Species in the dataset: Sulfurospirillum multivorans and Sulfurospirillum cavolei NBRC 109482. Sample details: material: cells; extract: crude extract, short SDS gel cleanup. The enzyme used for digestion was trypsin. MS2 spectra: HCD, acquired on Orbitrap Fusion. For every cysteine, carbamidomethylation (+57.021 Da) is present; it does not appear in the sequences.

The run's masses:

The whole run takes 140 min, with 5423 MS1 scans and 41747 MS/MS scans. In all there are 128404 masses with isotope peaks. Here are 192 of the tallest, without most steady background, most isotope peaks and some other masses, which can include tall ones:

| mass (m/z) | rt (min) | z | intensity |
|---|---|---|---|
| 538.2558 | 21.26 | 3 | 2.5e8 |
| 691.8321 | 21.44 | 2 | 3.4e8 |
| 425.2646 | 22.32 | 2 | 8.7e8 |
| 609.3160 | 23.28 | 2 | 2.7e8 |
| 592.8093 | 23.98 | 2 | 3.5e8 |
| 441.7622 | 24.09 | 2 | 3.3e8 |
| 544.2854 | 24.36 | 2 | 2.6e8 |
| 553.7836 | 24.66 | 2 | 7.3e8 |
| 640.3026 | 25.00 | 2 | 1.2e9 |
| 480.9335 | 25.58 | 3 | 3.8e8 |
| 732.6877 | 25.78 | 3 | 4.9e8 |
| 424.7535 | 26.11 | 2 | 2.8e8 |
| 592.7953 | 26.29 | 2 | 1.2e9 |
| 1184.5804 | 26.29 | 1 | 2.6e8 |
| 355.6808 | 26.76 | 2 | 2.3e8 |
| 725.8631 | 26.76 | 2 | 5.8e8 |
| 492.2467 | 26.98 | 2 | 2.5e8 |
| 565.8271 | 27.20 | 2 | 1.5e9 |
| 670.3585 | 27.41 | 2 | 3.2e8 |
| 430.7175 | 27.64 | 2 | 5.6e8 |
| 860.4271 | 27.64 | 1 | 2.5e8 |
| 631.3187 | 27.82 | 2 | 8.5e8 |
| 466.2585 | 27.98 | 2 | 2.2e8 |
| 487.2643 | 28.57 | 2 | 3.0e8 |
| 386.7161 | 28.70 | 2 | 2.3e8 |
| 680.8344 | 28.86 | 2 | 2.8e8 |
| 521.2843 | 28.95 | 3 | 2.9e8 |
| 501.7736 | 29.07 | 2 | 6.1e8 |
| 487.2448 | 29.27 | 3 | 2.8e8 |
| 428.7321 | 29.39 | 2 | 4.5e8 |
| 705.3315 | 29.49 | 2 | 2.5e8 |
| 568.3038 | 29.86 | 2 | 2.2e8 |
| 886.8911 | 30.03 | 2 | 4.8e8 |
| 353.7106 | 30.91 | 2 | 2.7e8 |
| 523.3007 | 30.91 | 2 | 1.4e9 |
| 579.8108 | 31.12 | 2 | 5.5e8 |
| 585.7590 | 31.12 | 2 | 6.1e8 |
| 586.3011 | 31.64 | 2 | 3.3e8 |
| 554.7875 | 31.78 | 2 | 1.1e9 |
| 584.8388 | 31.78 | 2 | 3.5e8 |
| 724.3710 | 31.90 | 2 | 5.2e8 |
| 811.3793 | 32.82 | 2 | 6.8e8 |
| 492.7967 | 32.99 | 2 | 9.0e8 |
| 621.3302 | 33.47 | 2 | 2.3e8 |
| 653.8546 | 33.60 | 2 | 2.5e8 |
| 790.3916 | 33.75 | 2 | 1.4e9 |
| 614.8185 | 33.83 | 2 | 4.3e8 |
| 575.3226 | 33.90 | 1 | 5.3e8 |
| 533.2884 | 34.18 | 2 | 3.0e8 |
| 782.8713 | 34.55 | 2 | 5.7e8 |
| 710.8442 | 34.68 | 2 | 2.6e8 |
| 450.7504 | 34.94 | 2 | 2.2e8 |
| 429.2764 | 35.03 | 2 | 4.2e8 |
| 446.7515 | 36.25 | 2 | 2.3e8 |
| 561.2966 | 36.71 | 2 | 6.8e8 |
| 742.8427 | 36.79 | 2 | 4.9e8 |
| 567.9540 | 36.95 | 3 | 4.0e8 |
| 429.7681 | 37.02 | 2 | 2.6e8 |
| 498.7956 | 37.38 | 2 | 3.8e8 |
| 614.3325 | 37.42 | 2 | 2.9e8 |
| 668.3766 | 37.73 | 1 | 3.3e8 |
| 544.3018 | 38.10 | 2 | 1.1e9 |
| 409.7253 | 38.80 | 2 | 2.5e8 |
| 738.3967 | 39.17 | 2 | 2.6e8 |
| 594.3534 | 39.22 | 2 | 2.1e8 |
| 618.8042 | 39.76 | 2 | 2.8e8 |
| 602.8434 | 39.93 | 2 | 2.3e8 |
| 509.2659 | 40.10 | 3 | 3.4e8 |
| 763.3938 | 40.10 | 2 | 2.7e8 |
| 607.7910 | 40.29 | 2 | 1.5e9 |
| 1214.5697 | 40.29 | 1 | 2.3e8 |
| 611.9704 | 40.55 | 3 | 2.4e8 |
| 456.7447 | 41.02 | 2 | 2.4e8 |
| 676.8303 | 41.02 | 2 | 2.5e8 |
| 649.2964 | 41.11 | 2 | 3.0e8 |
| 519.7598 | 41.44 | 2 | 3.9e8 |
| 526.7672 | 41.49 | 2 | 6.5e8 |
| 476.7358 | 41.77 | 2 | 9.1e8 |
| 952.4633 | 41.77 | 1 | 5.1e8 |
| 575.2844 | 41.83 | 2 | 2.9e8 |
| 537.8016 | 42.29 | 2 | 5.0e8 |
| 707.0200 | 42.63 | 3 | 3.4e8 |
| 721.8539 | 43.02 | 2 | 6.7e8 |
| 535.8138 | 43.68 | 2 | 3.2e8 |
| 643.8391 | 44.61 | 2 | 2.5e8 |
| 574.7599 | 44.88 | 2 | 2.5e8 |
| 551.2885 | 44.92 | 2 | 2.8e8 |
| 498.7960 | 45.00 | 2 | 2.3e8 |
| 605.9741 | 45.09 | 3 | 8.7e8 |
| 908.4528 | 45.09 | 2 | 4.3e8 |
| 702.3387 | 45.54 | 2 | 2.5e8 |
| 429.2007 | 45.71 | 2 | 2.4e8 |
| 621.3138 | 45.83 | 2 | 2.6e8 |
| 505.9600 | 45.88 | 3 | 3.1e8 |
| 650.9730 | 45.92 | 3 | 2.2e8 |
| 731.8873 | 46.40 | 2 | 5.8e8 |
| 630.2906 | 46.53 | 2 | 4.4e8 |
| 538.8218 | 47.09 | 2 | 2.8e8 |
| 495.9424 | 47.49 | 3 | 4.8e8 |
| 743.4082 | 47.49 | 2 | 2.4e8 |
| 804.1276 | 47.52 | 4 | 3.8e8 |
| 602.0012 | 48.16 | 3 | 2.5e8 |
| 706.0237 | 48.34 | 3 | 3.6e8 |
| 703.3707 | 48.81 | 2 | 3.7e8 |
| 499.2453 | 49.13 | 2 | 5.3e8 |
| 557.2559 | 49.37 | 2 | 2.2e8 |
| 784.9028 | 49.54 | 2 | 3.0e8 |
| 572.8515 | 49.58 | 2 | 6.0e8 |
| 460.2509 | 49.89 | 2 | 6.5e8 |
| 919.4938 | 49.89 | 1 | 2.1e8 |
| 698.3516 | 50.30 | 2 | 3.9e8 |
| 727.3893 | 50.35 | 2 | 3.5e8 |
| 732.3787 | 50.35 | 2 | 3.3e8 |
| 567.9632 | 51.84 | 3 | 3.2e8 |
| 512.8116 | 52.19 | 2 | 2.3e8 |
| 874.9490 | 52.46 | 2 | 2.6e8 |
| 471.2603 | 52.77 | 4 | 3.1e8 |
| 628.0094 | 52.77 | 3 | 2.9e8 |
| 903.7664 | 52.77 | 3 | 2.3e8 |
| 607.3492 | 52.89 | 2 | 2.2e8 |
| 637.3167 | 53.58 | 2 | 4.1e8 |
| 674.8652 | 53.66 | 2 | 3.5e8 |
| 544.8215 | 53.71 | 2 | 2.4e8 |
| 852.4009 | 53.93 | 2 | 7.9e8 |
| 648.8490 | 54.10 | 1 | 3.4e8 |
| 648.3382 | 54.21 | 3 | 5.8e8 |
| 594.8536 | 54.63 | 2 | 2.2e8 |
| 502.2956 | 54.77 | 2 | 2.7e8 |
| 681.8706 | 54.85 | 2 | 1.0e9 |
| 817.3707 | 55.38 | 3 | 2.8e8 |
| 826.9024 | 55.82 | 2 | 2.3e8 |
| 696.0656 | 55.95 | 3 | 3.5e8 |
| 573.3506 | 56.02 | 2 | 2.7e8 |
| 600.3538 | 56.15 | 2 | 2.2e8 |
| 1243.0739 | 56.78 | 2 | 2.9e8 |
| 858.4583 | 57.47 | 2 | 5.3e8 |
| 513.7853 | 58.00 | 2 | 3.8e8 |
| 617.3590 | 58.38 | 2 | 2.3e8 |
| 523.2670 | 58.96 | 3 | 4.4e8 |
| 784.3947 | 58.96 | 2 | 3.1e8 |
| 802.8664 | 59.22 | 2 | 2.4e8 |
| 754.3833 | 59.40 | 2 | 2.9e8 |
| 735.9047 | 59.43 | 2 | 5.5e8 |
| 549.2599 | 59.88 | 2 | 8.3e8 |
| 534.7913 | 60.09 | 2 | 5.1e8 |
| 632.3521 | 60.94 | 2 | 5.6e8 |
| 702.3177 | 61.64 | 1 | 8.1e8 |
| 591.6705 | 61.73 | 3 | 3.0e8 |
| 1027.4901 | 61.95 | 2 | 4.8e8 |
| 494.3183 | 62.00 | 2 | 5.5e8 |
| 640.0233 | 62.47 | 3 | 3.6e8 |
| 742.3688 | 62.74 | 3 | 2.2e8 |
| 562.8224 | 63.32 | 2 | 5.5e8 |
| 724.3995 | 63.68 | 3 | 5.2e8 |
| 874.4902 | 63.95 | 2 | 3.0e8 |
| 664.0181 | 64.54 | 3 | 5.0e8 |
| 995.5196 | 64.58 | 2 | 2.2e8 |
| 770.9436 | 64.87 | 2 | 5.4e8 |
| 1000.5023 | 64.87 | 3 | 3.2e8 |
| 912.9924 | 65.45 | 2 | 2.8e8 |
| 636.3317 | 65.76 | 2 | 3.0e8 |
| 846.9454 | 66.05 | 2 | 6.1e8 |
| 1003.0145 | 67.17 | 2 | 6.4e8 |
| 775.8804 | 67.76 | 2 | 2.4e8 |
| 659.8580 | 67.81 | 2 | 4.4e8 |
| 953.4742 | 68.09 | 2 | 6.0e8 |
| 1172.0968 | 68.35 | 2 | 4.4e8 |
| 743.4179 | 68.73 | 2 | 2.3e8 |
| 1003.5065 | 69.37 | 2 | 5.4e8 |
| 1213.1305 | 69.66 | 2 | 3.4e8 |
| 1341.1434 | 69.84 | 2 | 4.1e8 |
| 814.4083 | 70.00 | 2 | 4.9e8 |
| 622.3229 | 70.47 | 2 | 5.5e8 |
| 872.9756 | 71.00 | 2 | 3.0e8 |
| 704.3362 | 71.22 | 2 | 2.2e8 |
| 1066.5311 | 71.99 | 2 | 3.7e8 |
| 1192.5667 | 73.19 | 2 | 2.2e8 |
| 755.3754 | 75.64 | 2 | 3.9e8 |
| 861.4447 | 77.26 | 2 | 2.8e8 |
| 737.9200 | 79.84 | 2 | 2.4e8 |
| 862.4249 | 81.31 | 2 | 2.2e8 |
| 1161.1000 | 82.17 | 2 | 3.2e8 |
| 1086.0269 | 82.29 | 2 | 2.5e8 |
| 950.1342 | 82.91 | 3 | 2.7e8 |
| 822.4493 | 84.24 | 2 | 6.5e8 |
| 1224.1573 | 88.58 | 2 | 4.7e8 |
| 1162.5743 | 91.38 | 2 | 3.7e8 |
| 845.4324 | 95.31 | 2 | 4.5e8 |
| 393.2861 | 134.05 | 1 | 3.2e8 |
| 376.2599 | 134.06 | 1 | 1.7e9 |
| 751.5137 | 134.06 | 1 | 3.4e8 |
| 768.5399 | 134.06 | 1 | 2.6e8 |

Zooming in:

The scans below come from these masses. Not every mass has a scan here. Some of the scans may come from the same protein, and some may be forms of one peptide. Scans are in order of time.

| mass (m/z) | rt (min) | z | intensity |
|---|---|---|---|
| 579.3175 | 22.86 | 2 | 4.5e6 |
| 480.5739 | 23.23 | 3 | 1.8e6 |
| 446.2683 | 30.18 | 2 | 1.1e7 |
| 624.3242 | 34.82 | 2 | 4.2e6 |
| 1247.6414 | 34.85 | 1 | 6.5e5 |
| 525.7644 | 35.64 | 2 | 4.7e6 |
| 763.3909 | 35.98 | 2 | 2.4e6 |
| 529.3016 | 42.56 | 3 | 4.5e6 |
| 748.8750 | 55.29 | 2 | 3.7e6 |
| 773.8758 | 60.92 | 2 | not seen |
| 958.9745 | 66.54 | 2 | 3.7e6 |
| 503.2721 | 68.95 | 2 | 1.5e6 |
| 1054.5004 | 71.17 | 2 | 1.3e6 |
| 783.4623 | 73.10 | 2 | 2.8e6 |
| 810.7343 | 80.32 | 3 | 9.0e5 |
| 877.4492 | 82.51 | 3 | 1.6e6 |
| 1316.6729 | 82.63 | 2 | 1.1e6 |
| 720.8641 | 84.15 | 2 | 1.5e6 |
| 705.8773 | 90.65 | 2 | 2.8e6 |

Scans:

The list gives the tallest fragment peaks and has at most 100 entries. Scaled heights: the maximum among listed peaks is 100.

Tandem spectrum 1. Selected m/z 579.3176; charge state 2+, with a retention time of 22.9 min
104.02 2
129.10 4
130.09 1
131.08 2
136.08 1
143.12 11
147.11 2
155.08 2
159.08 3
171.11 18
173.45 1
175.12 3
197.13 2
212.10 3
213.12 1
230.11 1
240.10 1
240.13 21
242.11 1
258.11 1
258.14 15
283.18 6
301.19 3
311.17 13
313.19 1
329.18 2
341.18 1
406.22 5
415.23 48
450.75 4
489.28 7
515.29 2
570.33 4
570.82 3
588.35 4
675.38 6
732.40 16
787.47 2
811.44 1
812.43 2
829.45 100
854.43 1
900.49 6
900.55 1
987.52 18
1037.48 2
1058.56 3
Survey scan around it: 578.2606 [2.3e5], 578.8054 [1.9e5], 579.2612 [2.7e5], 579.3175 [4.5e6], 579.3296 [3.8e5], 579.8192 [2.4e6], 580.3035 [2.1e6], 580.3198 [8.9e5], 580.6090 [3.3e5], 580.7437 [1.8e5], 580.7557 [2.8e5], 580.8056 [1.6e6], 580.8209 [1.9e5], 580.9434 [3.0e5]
Peptide matches:
1) VASAPGSVSQVR (confidence 99%)
From: DNA repair protein RadA (radA, A0AA86AMX3)
Interpreted peaks: 131.08 = internal AS-CO, 143.12 = a2, 155.08 = internal PG, 159.08 = internal AS, 171.11 = b2, 175.12 = y1, 212.10 = internal ASA-H2O, 230.11 = internal ASA, 240.13 = b3-H2O, 242.11 = internal PGS, 258.14 = b3, 301.19 = a4, 311.17 = b4-H2O, 329.18 = b4, 341.18 = internal PGSV, 406.22 = y8-H2O++, 415.23 = y8++, 450.75 = y9++, 489.28 = y4, 588.35 = y5, 675.38 = y6, 732.40 = y7, 811.44 = y8-H2O, 812.43 = y8-NH3, 829.45 = y8, 900.49 = y9, 987.52 = y10, 1058.56 = y11

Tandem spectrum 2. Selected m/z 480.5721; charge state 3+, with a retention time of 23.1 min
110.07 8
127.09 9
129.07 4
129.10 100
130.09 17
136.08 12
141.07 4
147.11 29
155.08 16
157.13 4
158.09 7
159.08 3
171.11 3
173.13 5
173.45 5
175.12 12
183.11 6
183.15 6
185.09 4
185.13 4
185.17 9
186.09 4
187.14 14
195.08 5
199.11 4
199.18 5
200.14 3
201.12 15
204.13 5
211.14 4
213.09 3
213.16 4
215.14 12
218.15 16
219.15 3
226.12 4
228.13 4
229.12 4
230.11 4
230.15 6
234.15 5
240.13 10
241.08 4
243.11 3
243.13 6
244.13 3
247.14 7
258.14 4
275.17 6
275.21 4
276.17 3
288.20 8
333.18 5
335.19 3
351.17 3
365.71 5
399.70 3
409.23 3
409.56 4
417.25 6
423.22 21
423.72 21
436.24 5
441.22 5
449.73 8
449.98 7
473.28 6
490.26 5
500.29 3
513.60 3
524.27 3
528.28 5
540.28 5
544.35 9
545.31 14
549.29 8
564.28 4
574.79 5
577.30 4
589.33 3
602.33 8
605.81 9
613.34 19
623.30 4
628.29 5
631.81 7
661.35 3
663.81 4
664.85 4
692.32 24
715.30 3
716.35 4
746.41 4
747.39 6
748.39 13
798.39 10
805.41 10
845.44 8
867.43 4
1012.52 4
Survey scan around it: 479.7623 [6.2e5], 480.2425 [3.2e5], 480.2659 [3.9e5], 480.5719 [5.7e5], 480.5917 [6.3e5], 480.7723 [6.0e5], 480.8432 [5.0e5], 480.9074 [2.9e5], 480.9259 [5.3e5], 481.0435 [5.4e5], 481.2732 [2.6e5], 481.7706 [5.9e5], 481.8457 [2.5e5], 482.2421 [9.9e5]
Peptide matches:
1) NANQLTPHAMSQK (confidence 85%)
2) anything else (confidence 15%)
From: Molybdopterin oxidoreductase (SMUL_2141, A0AA86AN15)
Interpreted peaks: 110.07 = imm H, 129.10 = y1-H2O, 130.09 = y1-NH3, 147.11 = y1, 158.09 = a2, 186.09 = b2, 258.14 = y2-NH3, 275.17 = y2, 351.17 = y6++, 399.70 = y7++, 441.22 = y8-H2O++, 564.28 = y5, 798.39 = y7, 1012.52 = y9

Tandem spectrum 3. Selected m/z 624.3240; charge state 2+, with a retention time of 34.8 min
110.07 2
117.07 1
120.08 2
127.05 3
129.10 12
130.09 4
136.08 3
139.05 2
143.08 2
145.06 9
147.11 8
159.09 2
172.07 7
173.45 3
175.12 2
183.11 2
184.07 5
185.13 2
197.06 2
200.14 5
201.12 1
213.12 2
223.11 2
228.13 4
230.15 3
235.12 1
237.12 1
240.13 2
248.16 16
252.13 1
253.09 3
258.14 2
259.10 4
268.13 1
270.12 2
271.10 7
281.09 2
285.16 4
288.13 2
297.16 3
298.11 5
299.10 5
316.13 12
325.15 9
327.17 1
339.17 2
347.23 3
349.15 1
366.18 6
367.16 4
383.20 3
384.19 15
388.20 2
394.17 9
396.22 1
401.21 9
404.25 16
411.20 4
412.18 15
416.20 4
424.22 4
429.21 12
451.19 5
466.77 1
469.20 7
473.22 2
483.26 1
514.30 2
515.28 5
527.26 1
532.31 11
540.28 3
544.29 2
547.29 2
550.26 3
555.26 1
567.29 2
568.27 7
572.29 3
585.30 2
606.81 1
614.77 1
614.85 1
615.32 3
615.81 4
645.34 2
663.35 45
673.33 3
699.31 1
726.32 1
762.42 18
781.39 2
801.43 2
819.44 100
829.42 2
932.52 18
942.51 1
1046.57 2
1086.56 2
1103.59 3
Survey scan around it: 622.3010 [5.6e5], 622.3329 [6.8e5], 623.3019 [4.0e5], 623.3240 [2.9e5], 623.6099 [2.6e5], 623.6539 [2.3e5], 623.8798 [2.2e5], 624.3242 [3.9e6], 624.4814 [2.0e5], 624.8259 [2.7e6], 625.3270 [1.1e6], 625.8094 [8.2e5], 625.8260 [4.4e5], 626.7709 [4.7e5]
Peptide matches:
1) GSGNLGVMQGVTK (confidence 99%)
From: Molybdopterin oxidoreductase (SMUL_2141, A0AA86AN15)
Interpreted peaks: 117.07 = a2, 127.05 = b2-H2O, 129.10 = y1-H2O, 130.09 = y1-NH3, 145.06 = b2, 147.11 = y1, 172.07 = internal GN, 183.11 = internal VT-H2O, 184.07 = b3-H2O, 200.14 = internal NL-CO, 201.12 = internal VT, 228.13 = internal NL, 230.15 = y2-H2O, 240.13 = internal GVT-H2O, 248.16 = y2, 258.14 = internal GVT, 259.10 = internal SGN, 285.16 = internal GNL, 288.13 = a4, 298.11 = b4-H2O, 299.10 = b4-NH3, 316.13 = b4, 347.23 = y3, 401.21 = y8-H2O++, 404.25 = y4, 411.20 = b5-H2O, 412.18 = b5-NH3, 416.20 = internal GVMQ, 429.21 = b5, 466.77 = y9++, 469.20 = b6-NH3, 514.30 = y5-H2O, 515.28 = y5-NH3, 532.31 = y5, 567.29 = b7-H2O, 568.27 = b7-NH3, 585.30 = b7, 615.32 = prec-H2O++, 615.81 = prec-NH3++, 645.34 = y6-H2O, 663.35 = y6, 699.31 = b8-NH3, 762.42 = y7, 801.43 = y8-H2O, 819.44 = y8, 932.52 = y9, 1046.57 = y10, 1086.56 = y11-NH3, 1103.59 = y11

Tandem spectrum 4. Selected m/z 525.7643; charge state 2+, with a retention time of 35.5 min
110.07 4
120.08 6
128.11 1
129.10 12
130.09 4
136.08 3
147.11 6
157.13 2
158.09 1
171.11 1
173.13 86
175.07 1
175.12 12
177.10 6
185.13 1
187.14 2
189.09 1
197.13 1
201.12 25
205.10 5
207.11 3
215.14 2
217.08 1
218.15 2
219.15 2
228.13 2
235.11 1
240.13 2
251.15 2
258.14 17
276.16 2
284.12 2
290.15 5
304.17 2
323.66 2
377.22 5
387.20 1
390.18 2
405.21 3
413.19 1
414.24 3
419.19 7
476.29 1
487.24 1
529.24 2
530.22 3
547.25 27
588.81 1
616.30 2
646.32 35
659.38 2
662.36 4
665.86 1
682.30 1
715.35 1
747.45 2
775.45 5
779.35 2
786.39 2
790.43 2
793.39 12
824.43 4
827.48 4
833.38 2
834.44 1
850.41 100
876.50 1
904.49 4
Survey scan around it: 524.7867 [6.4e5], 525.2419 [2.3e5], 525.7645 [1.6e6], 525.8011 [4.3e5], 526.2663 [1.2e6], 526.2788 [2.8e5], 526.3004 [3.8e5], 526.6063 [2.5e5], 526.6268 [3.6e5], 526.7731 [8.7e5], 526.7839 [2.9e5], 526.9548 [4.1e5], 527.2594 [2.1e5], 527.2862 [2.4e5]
Peptide matches:
1) SLGFVQEDR (confidence 99%)
From: Molybdopterin oxidoreductase (SMUL_2141, A0AA86AN15)
Interpreted peaks: 120.08 = imm F, 158.09 = y1-NH3, 171.11 = internal LG, 173.13 = a2, 175.12 = y1, 177.10 = internal GF-CO, 201.12 = b2, 205.10 = internal GF, 228.13 = internal VQ, 240.13 = b3-H2O, 258.14 = b3, 290.15 = y2, 304.17 = internal GFV, 323.66 = y5++, 377.22 = a4, 387.20 = b4-H2O, 405.21 = b4, 419.19 = y3, 529.24 = y4-H2O, 530.22 = y4-NH3, 547.25 = y4, 646.32 = y5, 793.39 = y6, 833.38 = y7-NH3, 850.41 = y7

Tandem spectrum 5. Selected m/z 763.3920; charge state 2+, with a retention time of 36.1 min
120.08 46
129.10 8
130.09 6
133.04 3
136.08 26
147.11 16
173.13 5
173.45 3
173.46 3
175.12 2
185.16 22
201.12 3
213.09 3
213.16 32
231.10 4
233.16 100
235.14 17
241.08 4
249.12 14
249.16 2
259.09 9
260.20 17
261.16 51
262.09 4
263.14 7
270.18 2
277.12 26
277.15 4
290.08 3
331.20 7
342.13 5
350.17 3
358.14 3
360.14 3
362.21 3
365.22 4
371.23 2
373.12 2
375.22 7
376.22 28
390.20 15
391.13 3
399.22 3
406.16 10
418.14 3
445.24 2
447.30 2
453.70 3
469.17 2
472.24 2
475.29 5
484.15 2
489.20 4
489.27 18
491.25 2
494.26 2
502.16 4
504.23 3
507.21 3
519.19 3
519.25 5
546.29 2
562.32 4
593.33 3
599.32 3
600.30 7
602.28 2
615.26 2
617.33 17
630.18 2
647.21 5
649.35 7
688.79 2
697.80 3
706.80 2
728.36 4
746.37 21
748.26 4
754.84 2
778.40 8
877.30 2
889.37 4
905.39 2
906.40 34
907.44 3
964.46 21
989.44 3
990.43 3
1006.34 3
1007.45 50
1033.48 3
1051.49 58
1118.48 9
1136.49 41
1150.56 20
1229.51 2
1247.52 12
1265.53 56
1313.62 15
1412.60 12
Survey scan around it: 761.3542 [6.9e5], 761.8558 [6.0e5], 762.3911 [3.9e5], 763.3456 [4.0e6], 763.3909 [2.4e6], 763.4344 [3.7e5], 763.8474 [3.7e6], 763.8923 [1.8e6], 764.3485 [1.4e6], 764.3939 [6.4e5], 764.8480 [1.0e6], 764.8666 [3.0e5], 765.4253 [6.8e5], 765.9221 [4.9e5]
Peptide matches:
1) VLYVSGEESSSQIK (confidence 99%)
From: DNA repair protein RadA (radA, A0AA86AMX3)
Interpreted peaks: 129.10 = y1-H2O, 130.09 = y1-NH3, 136.08 = imm Y, 147.11 = y1, 185.16 = a2, 213.16 = b2, 260.20 = y2, 350.17 = internal YVS, 371.23 = y3-NH3, 376.22 = b3, 447.30 = a4, 475.29 = b4, 562.32 = b5, 649.35 = y6, 778.40 = y7, 907.44 = y8, 964.46 = b9, 1033.48 = b10-H2O, 1051.49 = b10, 1150.56 = y11, 1313.62 = y12
Further peaks fit a co-eluting peptide: IFEETCEQNDLK (2+), giving 261.16 = b2, 375.22 = y3, 390.20 = b3, 489.27 = y4, 519.25 = b4, 617.33 = y5, 746.37 = y6, 906.40 = y7, 1007.45 = y8, 1136.49 = y9, 1265.53 = y10, 1412.60 = y11

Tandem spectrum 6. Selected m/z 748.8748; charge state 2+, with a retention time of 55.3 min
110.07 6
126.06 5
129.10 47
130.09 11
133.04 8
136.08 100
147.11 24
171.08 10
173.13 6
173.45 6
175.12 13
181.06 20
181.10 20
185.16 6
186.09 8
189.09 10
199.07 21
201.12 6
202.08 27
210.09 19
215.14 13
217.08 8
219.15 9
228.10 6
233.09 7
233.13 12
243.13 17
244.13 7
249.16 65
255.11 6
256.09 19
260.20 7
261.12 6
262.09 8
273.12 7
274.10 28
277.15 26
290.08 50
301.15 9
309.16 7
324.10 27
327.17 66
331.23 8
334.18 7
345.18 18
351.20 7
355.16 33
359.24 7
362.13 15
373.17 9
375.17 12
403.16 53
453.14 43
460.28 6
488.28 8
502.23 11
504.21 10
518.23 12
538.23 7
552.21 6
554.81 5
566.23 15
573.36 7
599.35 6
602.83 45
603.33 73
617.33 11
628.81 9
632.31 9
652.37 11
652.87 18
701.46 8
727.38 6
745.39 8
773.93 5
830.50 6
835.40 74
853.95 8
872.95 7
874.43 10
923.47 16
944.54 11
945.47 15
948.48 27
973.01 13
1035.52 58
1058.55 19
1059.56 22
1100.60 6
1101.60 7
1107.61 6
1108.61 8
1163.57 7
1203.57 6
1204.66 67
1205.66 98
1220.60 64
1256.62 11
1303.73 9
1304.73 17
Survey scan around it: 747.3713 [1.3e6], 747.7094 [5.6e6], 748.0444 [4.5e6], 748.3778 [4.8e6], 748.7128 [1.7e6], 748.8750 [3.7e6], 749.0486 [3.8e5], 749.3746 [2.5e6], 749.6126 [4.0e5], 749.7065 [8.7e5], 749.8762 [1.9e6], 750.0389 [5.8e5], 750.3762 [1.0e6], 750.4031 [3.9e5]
Peptide matches:
1) YLGQSISMEEALR (confidence 99%)
From: Molybdopterin oxidoreductase (SMUL_2141, A0AA86AN15)
Interpreted peaks: 136.08 = imm Y, 175.12 = y1, 249.16 = a2, 255.11 = internal GQS-H2O, 273.12 = internal GQS, 277.15 = b2, 334.18 = b3, 359.24 = y3, 488.28 = y4, 617.33 = y5, 835.40 = y7, 948.48 = y8, 1035.52 = y9, 1163.57 = y10, 1203.57 = y11-NH3, 1220.60 = y11
Further peaks fit a co-eluting peptide: ESGVYCEIVPYNEKIEAIK (3+), giving 147.11 = y1, 217.08 = b2, 260.20 = y2, 274.10 = b3, 331.23 = y3, 373.17 = b4, 460.28 = y4, 573.36 = y5, 701.46 = y6, 830.50 = y7, 944.54 = y8, 1107.61 = y9, 1204.66 = y10, 1303.73 = y11

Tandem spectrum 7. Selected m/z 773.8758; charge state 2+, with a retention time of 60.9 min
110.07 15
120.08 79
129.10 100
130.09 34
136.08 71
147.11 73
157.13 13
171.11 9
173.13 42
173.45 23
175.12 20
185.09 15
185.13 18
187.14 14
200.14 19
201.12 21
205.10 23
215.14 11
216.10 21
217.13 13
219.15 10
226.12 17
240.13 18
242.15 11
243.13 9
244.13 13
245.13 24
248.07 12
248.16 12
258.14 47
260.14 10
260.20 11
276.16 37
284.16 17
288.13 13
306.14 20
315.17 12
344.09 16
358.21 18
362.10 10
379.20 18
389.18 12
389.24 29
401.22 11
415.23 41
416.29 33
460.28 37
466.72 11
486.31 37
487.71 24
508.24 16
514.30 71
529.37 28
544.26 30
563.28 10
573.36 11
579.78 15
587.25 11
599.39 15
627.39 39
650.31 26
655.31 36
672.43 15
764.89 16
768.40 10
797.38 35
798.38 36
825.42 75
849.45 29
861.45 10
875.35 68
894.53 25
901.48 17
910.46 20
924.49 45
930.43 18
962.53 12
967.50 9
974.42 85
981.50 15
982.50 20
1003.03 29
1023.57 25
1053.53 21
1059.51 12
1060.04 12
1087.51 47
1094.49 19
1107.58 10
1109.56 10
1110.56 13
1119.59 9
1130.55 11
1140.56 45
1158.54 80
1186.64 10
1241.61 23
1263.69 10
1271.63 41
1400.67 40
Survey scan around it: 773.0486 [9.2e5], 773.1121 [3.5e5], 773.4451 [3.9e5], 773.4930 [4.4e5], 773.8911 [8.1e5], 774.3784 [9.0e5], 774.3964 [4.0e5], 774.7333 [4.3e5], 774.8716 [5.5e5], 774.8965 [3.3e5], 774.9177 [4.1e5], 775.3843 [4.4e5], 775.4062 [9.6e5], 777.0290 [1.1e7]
Peptide matches:
1) FGTTSEVGIFEMTK (confidence 99%)
From: DNA repair protein RadA (radA, A0AA86AMX3)
Interpreted peaks: 120.08 = imm F, 129.10 = y1-H2O, 130.09 = y1-NH3, 147.11 = y1, 205.10 = b2, 248.16 = y2, 288.13 = b3-H2O, 306.14 = b3, 379.20 = y3, 389.18 = b4-H2O, 508.24 = y4, 655.31 = y5, 768.40 = y6, 825.42 = y7, 924.49 = y8, 1053.53 = y9, 1140.56 = y10, 1241.61 = y11
Further peaks fit a co-eluting peptide: KASASAGGGNEYIQALFSASTER (3+), giving 175.12 = y1, 200.14 = b2, 563.28 = y5, 650.31 = y6, 797.38 = y7, 910.46 = y8, 930.43 = b11, 981.50 = y9, 1109.56 = y10

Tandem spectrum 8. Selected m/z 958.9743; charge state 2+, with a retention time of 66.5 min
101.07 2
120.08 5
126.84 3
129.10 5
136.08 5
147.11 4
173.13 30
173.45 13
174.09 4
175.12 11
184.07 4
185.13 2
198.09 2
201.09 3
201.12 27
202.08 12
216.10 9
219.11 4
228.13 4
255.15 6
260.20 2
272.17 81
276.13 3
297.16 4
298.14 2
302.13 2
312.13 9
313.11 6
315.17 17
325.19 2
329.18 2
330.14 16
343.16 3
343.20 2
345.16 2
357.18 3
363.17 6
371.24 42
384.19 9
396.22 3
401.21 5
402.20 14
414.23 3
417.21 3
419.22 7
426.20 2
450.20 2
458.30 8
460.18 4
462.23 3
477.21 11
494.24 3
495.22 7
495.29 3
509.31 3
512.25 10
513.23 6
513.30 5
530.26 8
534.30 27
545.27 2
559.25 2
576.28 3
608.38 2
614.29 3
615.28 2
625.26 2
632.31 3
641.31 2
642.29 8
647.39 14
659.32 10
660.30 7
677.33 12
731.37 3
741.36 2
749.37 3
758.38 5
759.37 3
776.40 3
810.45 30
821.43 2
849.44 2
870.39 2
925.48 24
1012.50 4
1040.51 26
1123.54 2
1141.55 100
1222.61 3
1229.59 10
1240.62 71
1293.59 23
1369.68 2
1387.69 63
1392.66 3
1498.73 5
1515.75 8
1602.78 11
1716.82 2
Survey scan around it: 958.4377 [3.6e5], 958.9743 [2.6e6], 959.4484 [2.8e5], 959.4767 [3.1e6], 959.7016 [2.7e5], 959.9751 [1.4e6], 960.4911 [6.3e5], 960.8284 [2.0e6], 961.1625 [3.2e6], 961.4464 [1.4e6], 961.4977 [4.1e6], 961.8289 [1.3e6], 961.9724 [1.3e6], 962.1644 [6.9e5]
Peptide matches:
1) SLNSQFVTDDYLYVPR (confidence 99%)
From: Molybdopterin oxidoreductase (SMUL_2141, A0AA86AN15)
Interpreted peaks: 101.07 = imm Q, 120.08 = imm F, 136.08 = imm Y, 173.13 = a2, 174.09 = internal NS-CO, 175.12 = y1, 184.07 = internal NS-H2O, 198.09 = internal SQ-H2O, 201.12 = b2, 202.08 = internal NS, 216.10 = internal SQ, 228.13 = internal LN, 255.15 = y2-NH3, 272.17 = y2, 276.13 = internal QF, 297.16 = b3-H2O, 298.14 = b3-NH3, 312.13 = internal NSQ-H2O, 315.17 = b3, 330.14 = internal NSQ, 345.16 = internal SQF-H2O, 363.17 = internal SQF, 371.24 = y3, 384.19 = b4-H2O, 402.20 = b4, 462.23 = internal SQFV, 477.21 = internal NSQF, 512.25 = b5-H2O, 513.23 = b5-NH3, 530.26 = b5, 534.30 = y4, 647.39 = y5, 659.32 = b6-H2O, 660.30 = b6-NH3, 677.33 = b6, 749.37 = y12-H2O++, 758.38 = y12++, 759.37 = b7-NH3, 776.40 = b7, 810.45 = y6, 925.48 = y7, 1040.51 = y8, 1123.54 = y9-H2O, 1141.55 = y9, 1222.61 = y10-H2O, 1240.62 = y10, 1369.68 = y11-H2O, 1387.69 = y11, 1498.73 = y12-NH3, 1515.75 = y12, 1602.78 = y13, 1716.82 = y14

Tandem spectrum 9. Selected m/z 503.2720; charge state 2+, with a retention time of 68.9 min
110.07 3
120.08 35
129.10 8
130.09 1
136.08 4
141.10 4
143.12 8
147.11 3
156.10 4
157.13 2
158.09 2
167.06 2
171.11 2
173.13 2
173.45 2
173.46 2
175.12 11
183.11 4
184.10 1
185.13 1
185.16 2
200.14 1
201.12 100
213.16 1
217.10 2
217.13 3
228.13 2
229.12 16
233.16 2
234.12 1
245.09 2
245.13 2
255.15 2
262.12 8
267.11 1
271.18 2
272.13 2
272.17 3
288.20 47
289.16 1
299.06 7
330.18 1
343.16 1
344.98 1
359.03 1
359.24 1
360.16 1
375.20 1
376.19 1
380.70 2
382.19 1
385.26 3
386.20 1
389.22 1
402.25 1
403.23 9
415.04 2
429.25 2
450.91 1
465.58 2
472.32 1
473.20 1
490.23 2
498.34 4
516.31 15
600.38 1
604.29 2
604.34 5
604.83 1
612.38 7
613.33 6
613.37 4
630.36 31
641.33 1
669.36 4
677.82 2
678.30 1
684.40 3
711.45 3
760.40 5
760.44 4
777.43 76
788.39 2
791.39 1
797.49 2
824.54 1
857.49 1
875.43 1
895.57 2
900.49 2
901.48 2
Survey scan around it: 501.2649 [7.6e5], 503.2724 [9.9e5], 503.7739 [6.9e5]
Peptide matches:
1) DIFNLDLR (confidence 99%)
From: DNA repair protein RadA (radA, A0AA86AMX3)
Interpreted peaks: 120.08 = imm F, 158.09 = y1-NH3, 175.12 = y1, 200.14 = internal NL-CO, 201.12 = a2, 228.13 = internal NL, 229.12 = b2, 234.12 = internal FN-CO, 262.12 = internal FN, 271.18 = y2-NH3, 288.20 = y2, 343.16 = internal NLD, 375.20 = internal IFN, 376.19 = b3, 380.70 = y6-NH3++, 386.20 = y3-NH3, 389.22 = y6++, 403.23 = y3, 473.20 = b4-NH3, 490.23 = b4, 516.31 = y4, 613.33 = y5-NH3, 630.36 = y5, 760.40 = y6-NH3, 777.43 = y6

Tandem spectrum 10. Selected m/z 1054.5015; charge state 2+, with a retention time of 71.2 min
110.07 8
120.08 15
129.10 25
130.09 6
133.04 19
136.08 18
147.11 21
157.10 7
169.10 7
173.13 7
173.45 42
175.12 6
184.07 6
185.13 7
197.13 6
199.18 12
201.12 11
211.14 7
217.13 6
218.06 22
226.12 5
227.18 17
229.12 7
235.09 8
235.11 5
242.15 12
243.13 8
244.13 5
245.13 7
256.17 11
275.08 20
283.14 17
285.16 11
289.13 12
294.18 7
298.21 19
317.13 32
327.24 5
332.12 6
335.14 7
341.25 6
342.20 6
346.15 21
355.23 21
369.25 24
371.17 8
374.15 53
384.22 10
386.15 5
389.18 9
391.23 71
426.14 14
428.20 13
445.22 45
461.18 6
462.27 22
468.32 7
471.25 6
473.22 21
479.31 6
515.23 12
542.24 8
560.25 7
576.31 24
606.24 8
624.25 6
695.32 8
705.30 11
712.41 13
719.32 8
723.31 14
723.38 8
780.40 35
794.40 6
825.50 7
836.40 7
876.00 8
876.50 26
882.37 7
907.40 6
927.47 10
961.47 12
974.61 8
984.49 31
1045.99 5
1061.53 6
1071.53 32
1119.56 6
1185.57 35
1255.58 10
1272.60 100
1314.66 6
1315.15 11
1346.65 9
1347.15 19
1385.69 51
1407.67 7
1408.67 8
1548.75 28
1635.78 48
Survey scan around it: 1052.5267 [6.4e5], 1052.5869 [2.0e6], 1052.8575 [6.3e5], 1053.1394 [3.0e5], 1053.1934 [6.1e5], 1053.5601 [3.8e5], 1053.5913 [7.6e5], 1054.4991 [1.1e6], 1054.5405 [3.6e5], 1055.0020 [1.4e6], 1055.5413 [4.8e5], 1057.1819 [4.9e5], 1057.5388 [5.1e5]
Peptide matches:
1) VGCGVSYLSNSGFGFNAPFK (confidence 99%)
From: Molybdopterin oxidoreductase (SMUL_2141, A0AA86AN15)
Interpreted peaks: 120.08 = imm F, 129.10 = a2, 130.09 = y1-NH3, 133.04 = imm C(cam), 136.08 = imm Y, 147.11 = y1, 157.10 = b2, 169.10 = internal AP, 173.13 = internal LS-CO, 201.12 = internal LS, 217.13 = internal PF-CO, 218.06 = internal GC, 226.12 = internal GVS-H2O, 244.13 = internal GVS, 245.13 = internal PF, 275.08 = internal GCG, 283.14 = internal NAP, 289.13 = a3, 294.18 = y2, 317.13 = b3, 346.15 = a4, 374.15 = b4, 391.23 = y3, 445.22 = a5, 462.27 = y4, 473.22 = b5, 542.24 = b6-H2O, 560.25 = b6, 576.31 = y5, 695.32 = a7, 705.30 = b7-H2O, 723.31 = b7, 723.38 = y6, 780.40 = y7, 836.40 = b8, 927.47 = y8, 984.49 = y9, 1045.99 = prec-NH3++, 1071.53 = y10, 1185.57 = y11, 1255.58 = y12-NH3, 1272.60 = y12, 1385.69 = y13, 1548.75 = y14, 1635.78 = y15

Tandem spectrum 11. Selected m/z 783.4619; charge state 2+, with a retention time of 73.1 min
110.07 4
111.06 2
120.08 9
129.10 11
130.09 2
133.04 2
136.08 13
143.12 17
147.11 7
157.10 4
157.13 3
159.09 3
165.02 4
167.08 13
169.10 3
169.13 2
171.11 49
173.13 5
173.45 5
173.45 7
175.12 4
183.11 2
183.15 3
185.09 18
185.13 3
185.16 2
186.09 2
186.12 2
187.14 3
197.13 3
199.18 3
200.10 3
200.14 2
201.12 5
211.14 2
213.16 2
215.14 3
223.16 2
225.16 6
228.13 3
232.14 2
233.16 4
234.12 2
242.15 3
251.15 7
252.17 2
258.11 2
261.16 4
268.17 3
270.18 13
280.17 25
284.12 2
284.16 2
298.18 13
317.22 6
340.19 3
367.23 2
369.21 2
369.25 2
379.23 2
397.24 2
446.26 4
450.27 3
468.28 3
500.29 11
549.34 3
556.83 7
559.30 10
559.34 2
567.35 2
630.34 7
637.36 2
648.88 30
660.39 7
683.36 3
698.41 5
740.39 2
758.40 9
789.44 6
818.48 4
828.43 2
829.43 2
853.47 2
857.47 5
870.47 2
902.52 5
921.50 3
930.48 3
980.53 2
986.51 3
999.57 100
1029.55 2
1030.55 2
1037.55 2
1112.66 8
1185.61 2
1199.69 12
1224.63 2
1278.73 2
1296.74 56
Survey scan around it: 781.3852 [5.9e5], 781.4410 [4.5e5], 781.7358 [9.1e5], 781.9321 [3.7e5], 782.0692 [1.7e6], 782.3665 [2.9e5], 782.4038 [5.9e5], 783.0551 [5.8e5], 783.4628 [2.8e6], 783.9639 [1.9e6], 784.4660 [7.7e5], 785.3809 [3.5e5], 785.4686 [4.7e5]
Peptide matches:
1) AVVPSLPLETIEGLK (confidence 99%)
From: DNA repair protein RadA (radA, A0AA86AMX3)
Interpreted peaks: 129.10 = y1-H2O, 130.09 = y1-NH3, 143.12 = a2, 147.11 = y1, 157.10 = internal PS-CO, 167.08 = internal PS-H2O, 169.13 = internal VP-CO, 171.11 = b2, 173.13 = internal SL-CO, 183.11 = internal SL-H2O, 183.15 = internal LP-CO, 185.09 = internal PS, 187.14 = internal TI-CO, 197.13 = internal VP, 201.12 = internal SL, 211.14 = internal LP, 215.14 = internal TI, 252.17 = b3-H2O, 270.18 = b3, 280.17 = internal PSL-H2O, 284.16 = internal VPS, 298.18 = internal PSL, 317.22 = y3, 340.19 = internal PLE, 367.23 = b4, 397.24 = internal VPSL, 446.26 = y4, 500.29 = y9++, 549.34 = b6-H2O, 556.83 = y10++, 559.34 = y5, 567.35 = b6, 637.36 = internal PSLPLE, 648.88 = y12++, 660.39 = y6, 683.36 = internal PLETIE, 698.41 = y13++, 789.44 = y7, 902.52 = y8, 999.57 = y9, 1112.66 = y10, 1199.69 = y11, 1278.73 = y12-H2O, 1296.74 = y12

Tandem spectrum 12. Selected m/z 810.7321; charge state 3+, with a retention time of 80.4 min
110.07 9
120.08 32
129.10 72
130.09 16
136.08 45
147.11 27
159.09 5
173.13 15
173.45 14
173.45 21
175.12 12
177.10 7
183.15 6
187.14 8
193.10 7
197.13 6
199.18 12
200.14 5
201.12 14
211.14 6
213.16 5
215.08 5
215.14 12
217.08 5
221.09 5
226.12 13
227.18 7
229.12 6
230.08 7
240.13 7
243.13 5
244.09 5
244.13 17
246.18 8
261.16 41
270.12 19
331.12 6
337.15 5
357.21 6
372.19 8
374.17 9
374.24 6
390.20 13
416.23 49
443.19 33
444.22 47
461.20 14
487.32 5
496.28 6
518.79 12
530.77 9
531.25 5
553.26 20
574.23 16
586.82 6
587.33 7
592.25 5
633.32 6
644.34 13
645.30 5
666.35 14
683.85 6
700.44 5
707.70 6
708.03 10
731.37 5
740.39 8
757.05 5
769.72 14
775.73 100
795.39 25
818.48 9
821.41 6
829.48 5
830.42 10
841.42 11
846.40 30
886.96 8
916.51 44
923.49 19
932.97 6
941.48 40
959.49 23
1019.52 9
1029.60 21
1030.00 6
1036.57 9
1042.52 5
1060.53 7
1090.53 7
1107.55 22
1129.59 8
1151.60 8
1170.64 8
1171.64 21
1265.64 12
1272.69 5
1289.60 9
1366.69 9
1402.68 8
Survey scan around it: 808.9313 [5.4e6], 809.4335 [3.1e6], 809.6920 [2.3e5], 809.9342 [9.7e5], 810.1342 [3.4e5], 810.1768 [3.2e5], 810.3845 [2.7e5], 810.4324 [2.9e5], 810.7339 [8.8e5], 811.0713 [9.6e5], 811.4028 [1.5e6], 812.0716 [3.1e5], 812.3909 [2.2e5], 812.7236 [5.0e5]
Peptide matches: no reliable match

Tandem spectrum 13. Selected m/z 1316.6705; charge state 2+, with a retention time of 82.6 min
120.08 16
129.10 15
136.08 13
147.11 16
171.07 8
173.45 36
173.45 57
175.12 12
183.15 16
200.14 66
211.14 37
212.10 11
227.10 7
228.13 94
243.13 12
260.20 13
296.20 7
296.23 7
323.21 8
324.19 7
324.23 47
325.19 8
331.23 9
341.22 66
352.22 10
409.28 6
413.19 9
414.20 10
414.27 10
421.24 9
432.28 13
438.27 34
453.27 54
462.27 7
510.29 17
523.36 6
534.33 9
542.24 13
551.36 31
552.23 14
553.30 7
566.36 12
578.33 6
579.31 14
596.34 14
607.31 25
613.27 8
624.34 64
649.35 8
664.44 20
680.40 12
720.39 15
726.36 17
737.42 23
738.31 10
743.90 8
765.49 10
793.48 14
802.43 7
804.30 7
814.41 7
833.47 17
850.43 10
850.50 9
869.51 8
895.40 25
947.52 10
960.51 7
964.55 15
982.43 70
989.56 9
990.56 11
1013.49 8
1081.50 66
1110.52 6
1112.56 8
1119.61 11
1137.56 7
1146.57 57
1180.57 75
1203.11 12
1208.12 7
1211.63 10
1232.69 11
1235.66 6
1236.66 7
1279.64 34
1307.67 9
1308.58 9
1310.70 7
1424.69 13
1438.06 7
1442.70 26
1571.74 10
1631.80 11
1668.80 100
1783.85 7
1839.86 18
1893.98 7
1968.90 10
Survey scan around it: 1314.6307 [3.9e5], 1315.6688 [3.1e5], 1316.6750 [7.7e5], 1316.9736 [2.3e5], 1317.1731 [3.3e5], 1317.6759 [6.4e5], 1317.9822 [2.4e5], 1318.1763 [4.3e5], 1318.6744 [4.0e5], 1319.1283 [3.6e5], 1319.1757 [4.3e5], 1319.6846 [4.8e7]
Peptide matches:
1) AFGHEALQSEESIIEGVIASNSTLK picked at isotope +2 (confidence 85%)
2) anything else (confidence 15%)
From: Molybdopterin oxidoreductase (SMUL_2141, A0AA86AN15)
Interpreted peaks: 120.08 = imm F, 129.10 = y1-H2O, 147.11 = y1, 260.20 = y2, 413.19 = b4, 542.24 = b5, 613.27 = b6, 649.35 = y6, 720.39 = y7, 726.36 = b7, 833.47 = y8, 989.56 = y10, 990.56 = y10 13C

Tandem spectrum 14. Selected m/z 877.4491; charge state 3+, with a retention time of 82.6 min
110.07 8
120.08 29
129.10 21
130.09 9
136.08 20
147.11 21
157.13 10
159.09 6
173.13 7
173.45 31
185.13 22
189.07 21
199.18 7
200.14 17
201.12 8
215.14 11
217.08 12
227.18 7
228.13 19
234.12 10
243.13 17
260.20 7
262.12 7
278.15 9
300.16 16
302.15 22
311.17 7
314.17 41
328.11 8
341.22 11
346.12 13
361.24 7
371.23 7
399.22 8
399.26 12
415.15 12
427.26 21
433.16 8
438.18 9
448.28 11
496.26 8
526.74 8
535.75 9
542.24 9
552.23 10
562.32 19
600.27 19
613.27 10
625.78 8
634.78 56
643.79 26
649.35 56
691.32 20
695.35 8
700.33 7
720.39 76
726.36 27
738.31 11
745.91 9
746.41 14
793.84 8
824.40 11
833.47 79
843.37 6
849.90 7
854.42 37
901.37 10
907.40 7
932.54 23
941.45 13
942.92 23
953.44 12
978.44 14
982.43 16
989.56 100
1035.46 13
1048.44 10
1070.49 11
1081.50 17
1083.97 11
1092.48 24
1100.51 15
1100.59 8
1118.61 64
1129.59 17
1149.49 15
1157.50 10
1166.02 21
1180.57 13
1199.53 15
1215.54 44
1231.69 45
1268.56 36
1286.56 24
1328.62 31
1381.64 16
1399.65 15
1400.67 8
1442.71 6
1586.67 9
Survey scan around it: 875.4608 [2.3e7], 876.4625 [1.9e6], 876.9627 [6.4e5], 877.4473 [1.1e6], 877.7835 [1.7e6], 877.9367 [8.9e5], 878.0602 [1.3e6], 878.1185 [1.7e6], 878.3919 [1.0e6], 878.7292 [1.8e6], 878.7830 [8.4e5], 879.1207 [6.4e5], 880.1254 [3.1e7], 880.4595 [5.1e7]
Peptide matches:
1) AFGHEALQSEESIIEGVIASNSTLK (confidence 99%)
From: Molybdopterin oxidoreductase (SMUL_2141, A0AA86AN15)
Interpreted peaks: 110.07 = imm H, 120.08 = imm F, 129.10 = y1-H2O, 130.09 = y1-NH3, 147.11 = y1, 157.13 = internal AL-CO, 173.13 = internal SI-CO, 185.13 = internal AL, 199.18 = internal II-CO, 201.12 = internal SI, 215.14 = internal TL, 217.08 = internal SE, 227.18 = internal II, 243.13 = internal IE, 260.20 = y2, 300.16 = internal IEG, 314.17 = internal EAL, 328.11 = internal SEE-H2O, 341.22 = internal GVIA, 346.12 = internal SEE, 361.24 = y3, 371.23 = internal VIAS, 399.22 = internal IEGV, 433.16 = internal SEES, 448.28 = y4, 526.74 = b10-H2O++, 535.75 = b10++, 542.24 = b5, 562.32 = y5, 600.27 = b11++, 613.27 = b6, 634.78 = b12-H2O++, 643.79 = b12++, 649.35 = y6, 691.32 = b13-H2O++, 700.33 = b13++, 720.39 = y7, 726.36 = b7, 833.47 = y8, 849.90 = b16++, 854.42 = b8, 932.54 = y9, 941.45 = b9, 989.56 = y10, 1070.49 = b10, 1100.59 = y11-H2O, 1118.61 = y11, 1199.53 = b11, 1231.69 = y12, 1268.56 = b12-H2O, 1286.56 = b12, 1381.64 = b13-H2O, 1399.65 = b13

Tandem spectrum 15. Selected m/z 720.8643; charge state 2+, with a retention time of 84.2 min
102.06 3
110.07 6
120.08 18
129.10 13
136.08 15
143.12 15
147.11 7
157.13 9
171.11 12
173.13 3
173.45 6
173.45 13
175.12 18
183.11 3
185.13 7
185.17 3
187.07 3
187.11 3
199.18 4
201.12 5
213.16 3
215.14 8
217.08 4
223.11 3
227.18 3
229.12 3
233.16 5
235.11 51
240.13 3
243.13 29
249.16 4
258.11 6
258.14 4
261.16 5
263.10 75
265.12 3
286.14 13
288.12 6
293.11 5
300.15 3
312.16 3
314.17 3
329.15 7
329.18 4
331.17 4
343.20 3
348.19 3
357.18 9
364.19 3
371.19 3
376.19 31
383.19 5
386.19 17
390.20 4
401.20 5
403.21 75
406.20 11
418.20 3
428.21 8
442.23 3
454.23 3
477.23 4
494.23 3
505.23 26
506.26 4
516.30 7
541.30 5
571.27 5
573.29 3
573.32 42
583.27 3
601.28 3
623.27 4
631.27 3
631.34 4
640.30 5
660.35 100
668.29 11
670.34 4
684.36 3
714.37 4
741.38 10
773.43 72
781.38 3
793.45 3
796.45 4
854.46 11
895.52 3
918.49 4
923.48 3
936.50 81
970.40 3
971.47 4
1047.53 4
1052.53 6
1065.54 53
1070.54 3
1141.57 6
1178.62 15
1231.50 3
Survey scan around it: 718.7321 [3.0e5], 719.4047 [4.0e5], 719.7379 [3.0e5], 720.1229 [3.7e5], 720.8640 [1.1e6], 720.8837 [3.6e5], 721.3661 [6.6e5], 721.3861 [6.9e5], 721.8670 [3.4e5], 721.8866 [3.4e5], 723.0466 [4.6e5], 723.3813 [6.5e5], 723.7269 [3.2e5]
Peptide matches:
1) DFLEYISGIPMR (confidence 99%)
From: Molybdopterin oxidoreductase (SMUL_2141, A0AA86AN15)
Interpreted peaks: 102.06 = imm E, 120.08 = imm F, 136.08 = imm Y, 143.12 = internal GI-CO, 171.11 = internal GI, 173.13 = internal IS-CO, 175.12 = y1, 183.11 = internal IS-H2O, 201.12 = internal IS, 215.14 = internal LE-CO, 233.16 = internal FL-CO, 235.11 = a2, 240.13 = internal ISG-H2O, 243.13 = internal LE, 258.14 = internal ISG, 261.16 = internal FL, 263.10 = b2, 265.12 = internal EY-CO, 293.11 = internal EY, 348.19 = a3, 364.19 = internal YIS, 376.19 = b3, 386.19 = y3-NH3, 390.20 = internal FLE, 403.21 = y3, 406.20 = internal LEY, 477.23 = a4, 505.23 = b4, 516.30 = y4, 573.32 = y5, 640.30 = a5, 660.35 = y6, 668.29 = b5, 773.43 = y7, 781.38 = b6, 918.49 = y8-H2O, 936.50 = y8, 1047.53 = y9-H2O, 1065.54 = y9, 1178.62 = y10

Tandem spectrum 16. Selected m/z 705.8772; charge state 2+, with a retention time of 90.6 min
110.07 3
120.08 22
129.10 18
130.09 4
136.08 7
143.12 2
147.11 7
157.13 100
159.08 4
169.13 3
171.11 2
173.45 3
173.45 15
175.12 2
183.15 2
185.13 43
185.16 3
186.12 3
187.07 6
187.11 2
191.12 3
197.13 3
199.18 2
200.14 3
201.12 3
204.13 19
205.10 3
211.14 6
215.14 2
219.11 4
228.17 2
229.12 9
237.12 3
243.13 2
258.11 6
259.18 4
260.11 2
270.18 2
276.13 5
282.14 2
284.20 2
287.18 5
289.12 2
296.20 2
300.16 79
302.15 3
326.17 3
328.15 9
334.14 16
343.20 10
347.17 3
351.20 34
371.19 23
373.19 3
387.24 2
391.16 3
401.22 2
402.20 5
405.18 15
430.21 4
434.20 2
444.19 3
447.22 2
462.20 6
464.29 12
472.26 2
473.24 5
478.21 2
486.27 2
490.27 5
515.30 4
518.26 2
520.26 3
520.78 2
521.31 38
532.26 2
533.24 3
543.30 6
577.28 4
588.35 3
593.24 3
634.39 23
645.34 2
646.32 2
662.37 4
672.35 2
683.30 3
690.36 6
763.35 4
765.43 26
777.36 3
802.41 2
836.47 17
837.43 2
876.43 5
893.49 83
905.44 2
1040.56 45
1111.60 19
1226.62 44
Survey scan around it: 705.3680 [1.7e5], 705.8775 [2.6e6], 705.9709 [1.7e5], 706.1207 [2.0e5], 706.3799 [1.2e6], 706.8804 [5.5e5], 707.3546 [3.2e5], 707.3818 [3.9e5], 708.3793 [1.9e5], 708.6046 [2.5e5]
Peptide matches:
1) AIDAFGAMLGLFGK (confidence 99%)
From: Molybdopterin oxidoreductase (SMUL_2141, A0AA86AN15)
Interpreted peaks: 120.08 = imm F, 129.10 = y1-H2O, 130.09 = y1-NH3, 143.12 = internal LG-CO, 147.11 = y1, 157.13 = a2, 159.08 = internal DA-CO, 171.11 = internal LG, 185.13 = b2, 186.12 = y2-H2O, 187.07 = internal DA, 187.11 = y2-NH3, 191.12 = internal AF-CO, 201.12 = internal ID-CO, 204.13 = y2, 205.10 = internal FG, 219.11 = internal AF, 229.12 = internal ID, 260.11 = internal GAM, 276.13 = internal AFG, 282.14 = b3-H2O, 284.20 = internal LGL, 300.16 = b3, 302.15 = internal MLG, 334.14 = internal DAF, 343.20 = a4, 347.17 = internal AFGA, 351.20 = y3, 371.19 = b4, 373.19 = internal GAML, 391.16 = internal DAFG, 447.22 = internal IDAF, 464.29 = y4, 490.27 = a5, 518.26 = b5, 520.78 = y10++, 521.31 = y5, 634.39 = y6, 646.32 = b7, 765.43 = y7, 777.36 = b8, 836.47 = y8, 893.49 = y9, 1040.56 = y10, 1111.60 = y11, 1226.62 = y12

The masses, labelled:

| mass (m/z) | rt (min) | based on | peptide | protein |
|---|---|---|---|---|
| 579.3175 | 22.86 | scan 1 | VASAPGSVSQVR | radA |
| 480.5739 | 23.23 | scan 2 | NANQLTPHAMSQK | Molybdopterin oxidoreductase (A0AA86AN15) |
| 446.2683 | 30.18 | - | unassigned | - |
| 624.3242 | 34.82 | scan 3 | GSGNLGVMQGVTK | Molybdopterin oxidoreductase (A0AA86AN15) |
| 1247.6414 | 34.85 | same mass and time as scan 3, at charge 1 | GSGNLGVMQGVTK | Molybdopterin oxidoreductase (A0AA86AN15) |
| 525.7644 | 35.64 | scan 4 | SLGFVQEDR | Molybdopterin oxidoreductase (A0AA86AN15) |
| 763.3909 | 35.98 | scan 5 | VLYVSGEESSSQIK | radA |
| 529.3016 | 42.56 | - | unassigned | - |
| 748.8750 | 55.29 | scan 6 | YLGQSISMEEALR | Molybdopterin oxidoreductase (A0AA86AN15) |
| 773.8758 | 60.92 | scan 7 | FGTTSEVGIFEMTK | radA |
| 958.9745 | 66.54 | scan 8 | SLNSQFVTDDYLYVPR | Molybdopterin oxidoreductase (A0AA86AN15) |
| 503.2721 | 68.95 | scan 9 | DIFNLDLR | radA |
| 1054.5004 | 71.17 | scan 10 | VGCGVSYLSNSGFGFNAPFK | Molybdopterin oxidoreductase (A0AA86AN15) |
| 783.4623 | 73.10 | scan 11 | AVVPSLPLETIEGLK | radA |
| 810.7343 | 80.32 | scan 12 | unassigned | - |
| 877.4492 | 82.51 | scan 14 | AFGHEALQSEESIIEGVIASNSTLK | Molybdopterin oxidoreductase (A0AA86AN15) |
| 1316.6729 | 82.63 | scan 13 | AFGHEALQSEESIIEGVIASNSTLK picked at isotope +2 | Molybdopterin oxidoreductase (A0AA86AN15) |
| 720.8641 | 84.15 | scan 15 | DFLEYISGIPMR | Molybdopterin oxidoreductase (A0AA86AN15) |
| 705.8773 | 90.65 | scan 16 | AIDAFGAMLGLFGK | Molybdopterin oxidoreductase (A0AA86AN15) |

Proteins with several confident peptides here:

- Scans 1, 5, 7, 9 and 11: 5 peptides of DNA repair protein RadA (radA, A0AA86AMX3). These scans cover residues 122-135, 184-195, 258-271, 404-411 and 423-437 of its 451 residues.
- Scans 2, 3, 4, 6, 8, 10, 13, 14, 15 and 16: 9 peptides of Molybdopterin oxidoreductase (SMUL_2141, A0AA86AN15). These scans cover residues 55-67, 86-98, 222-233, 278-311, 420-444, 495-519 and 552-564 of its 581 residues.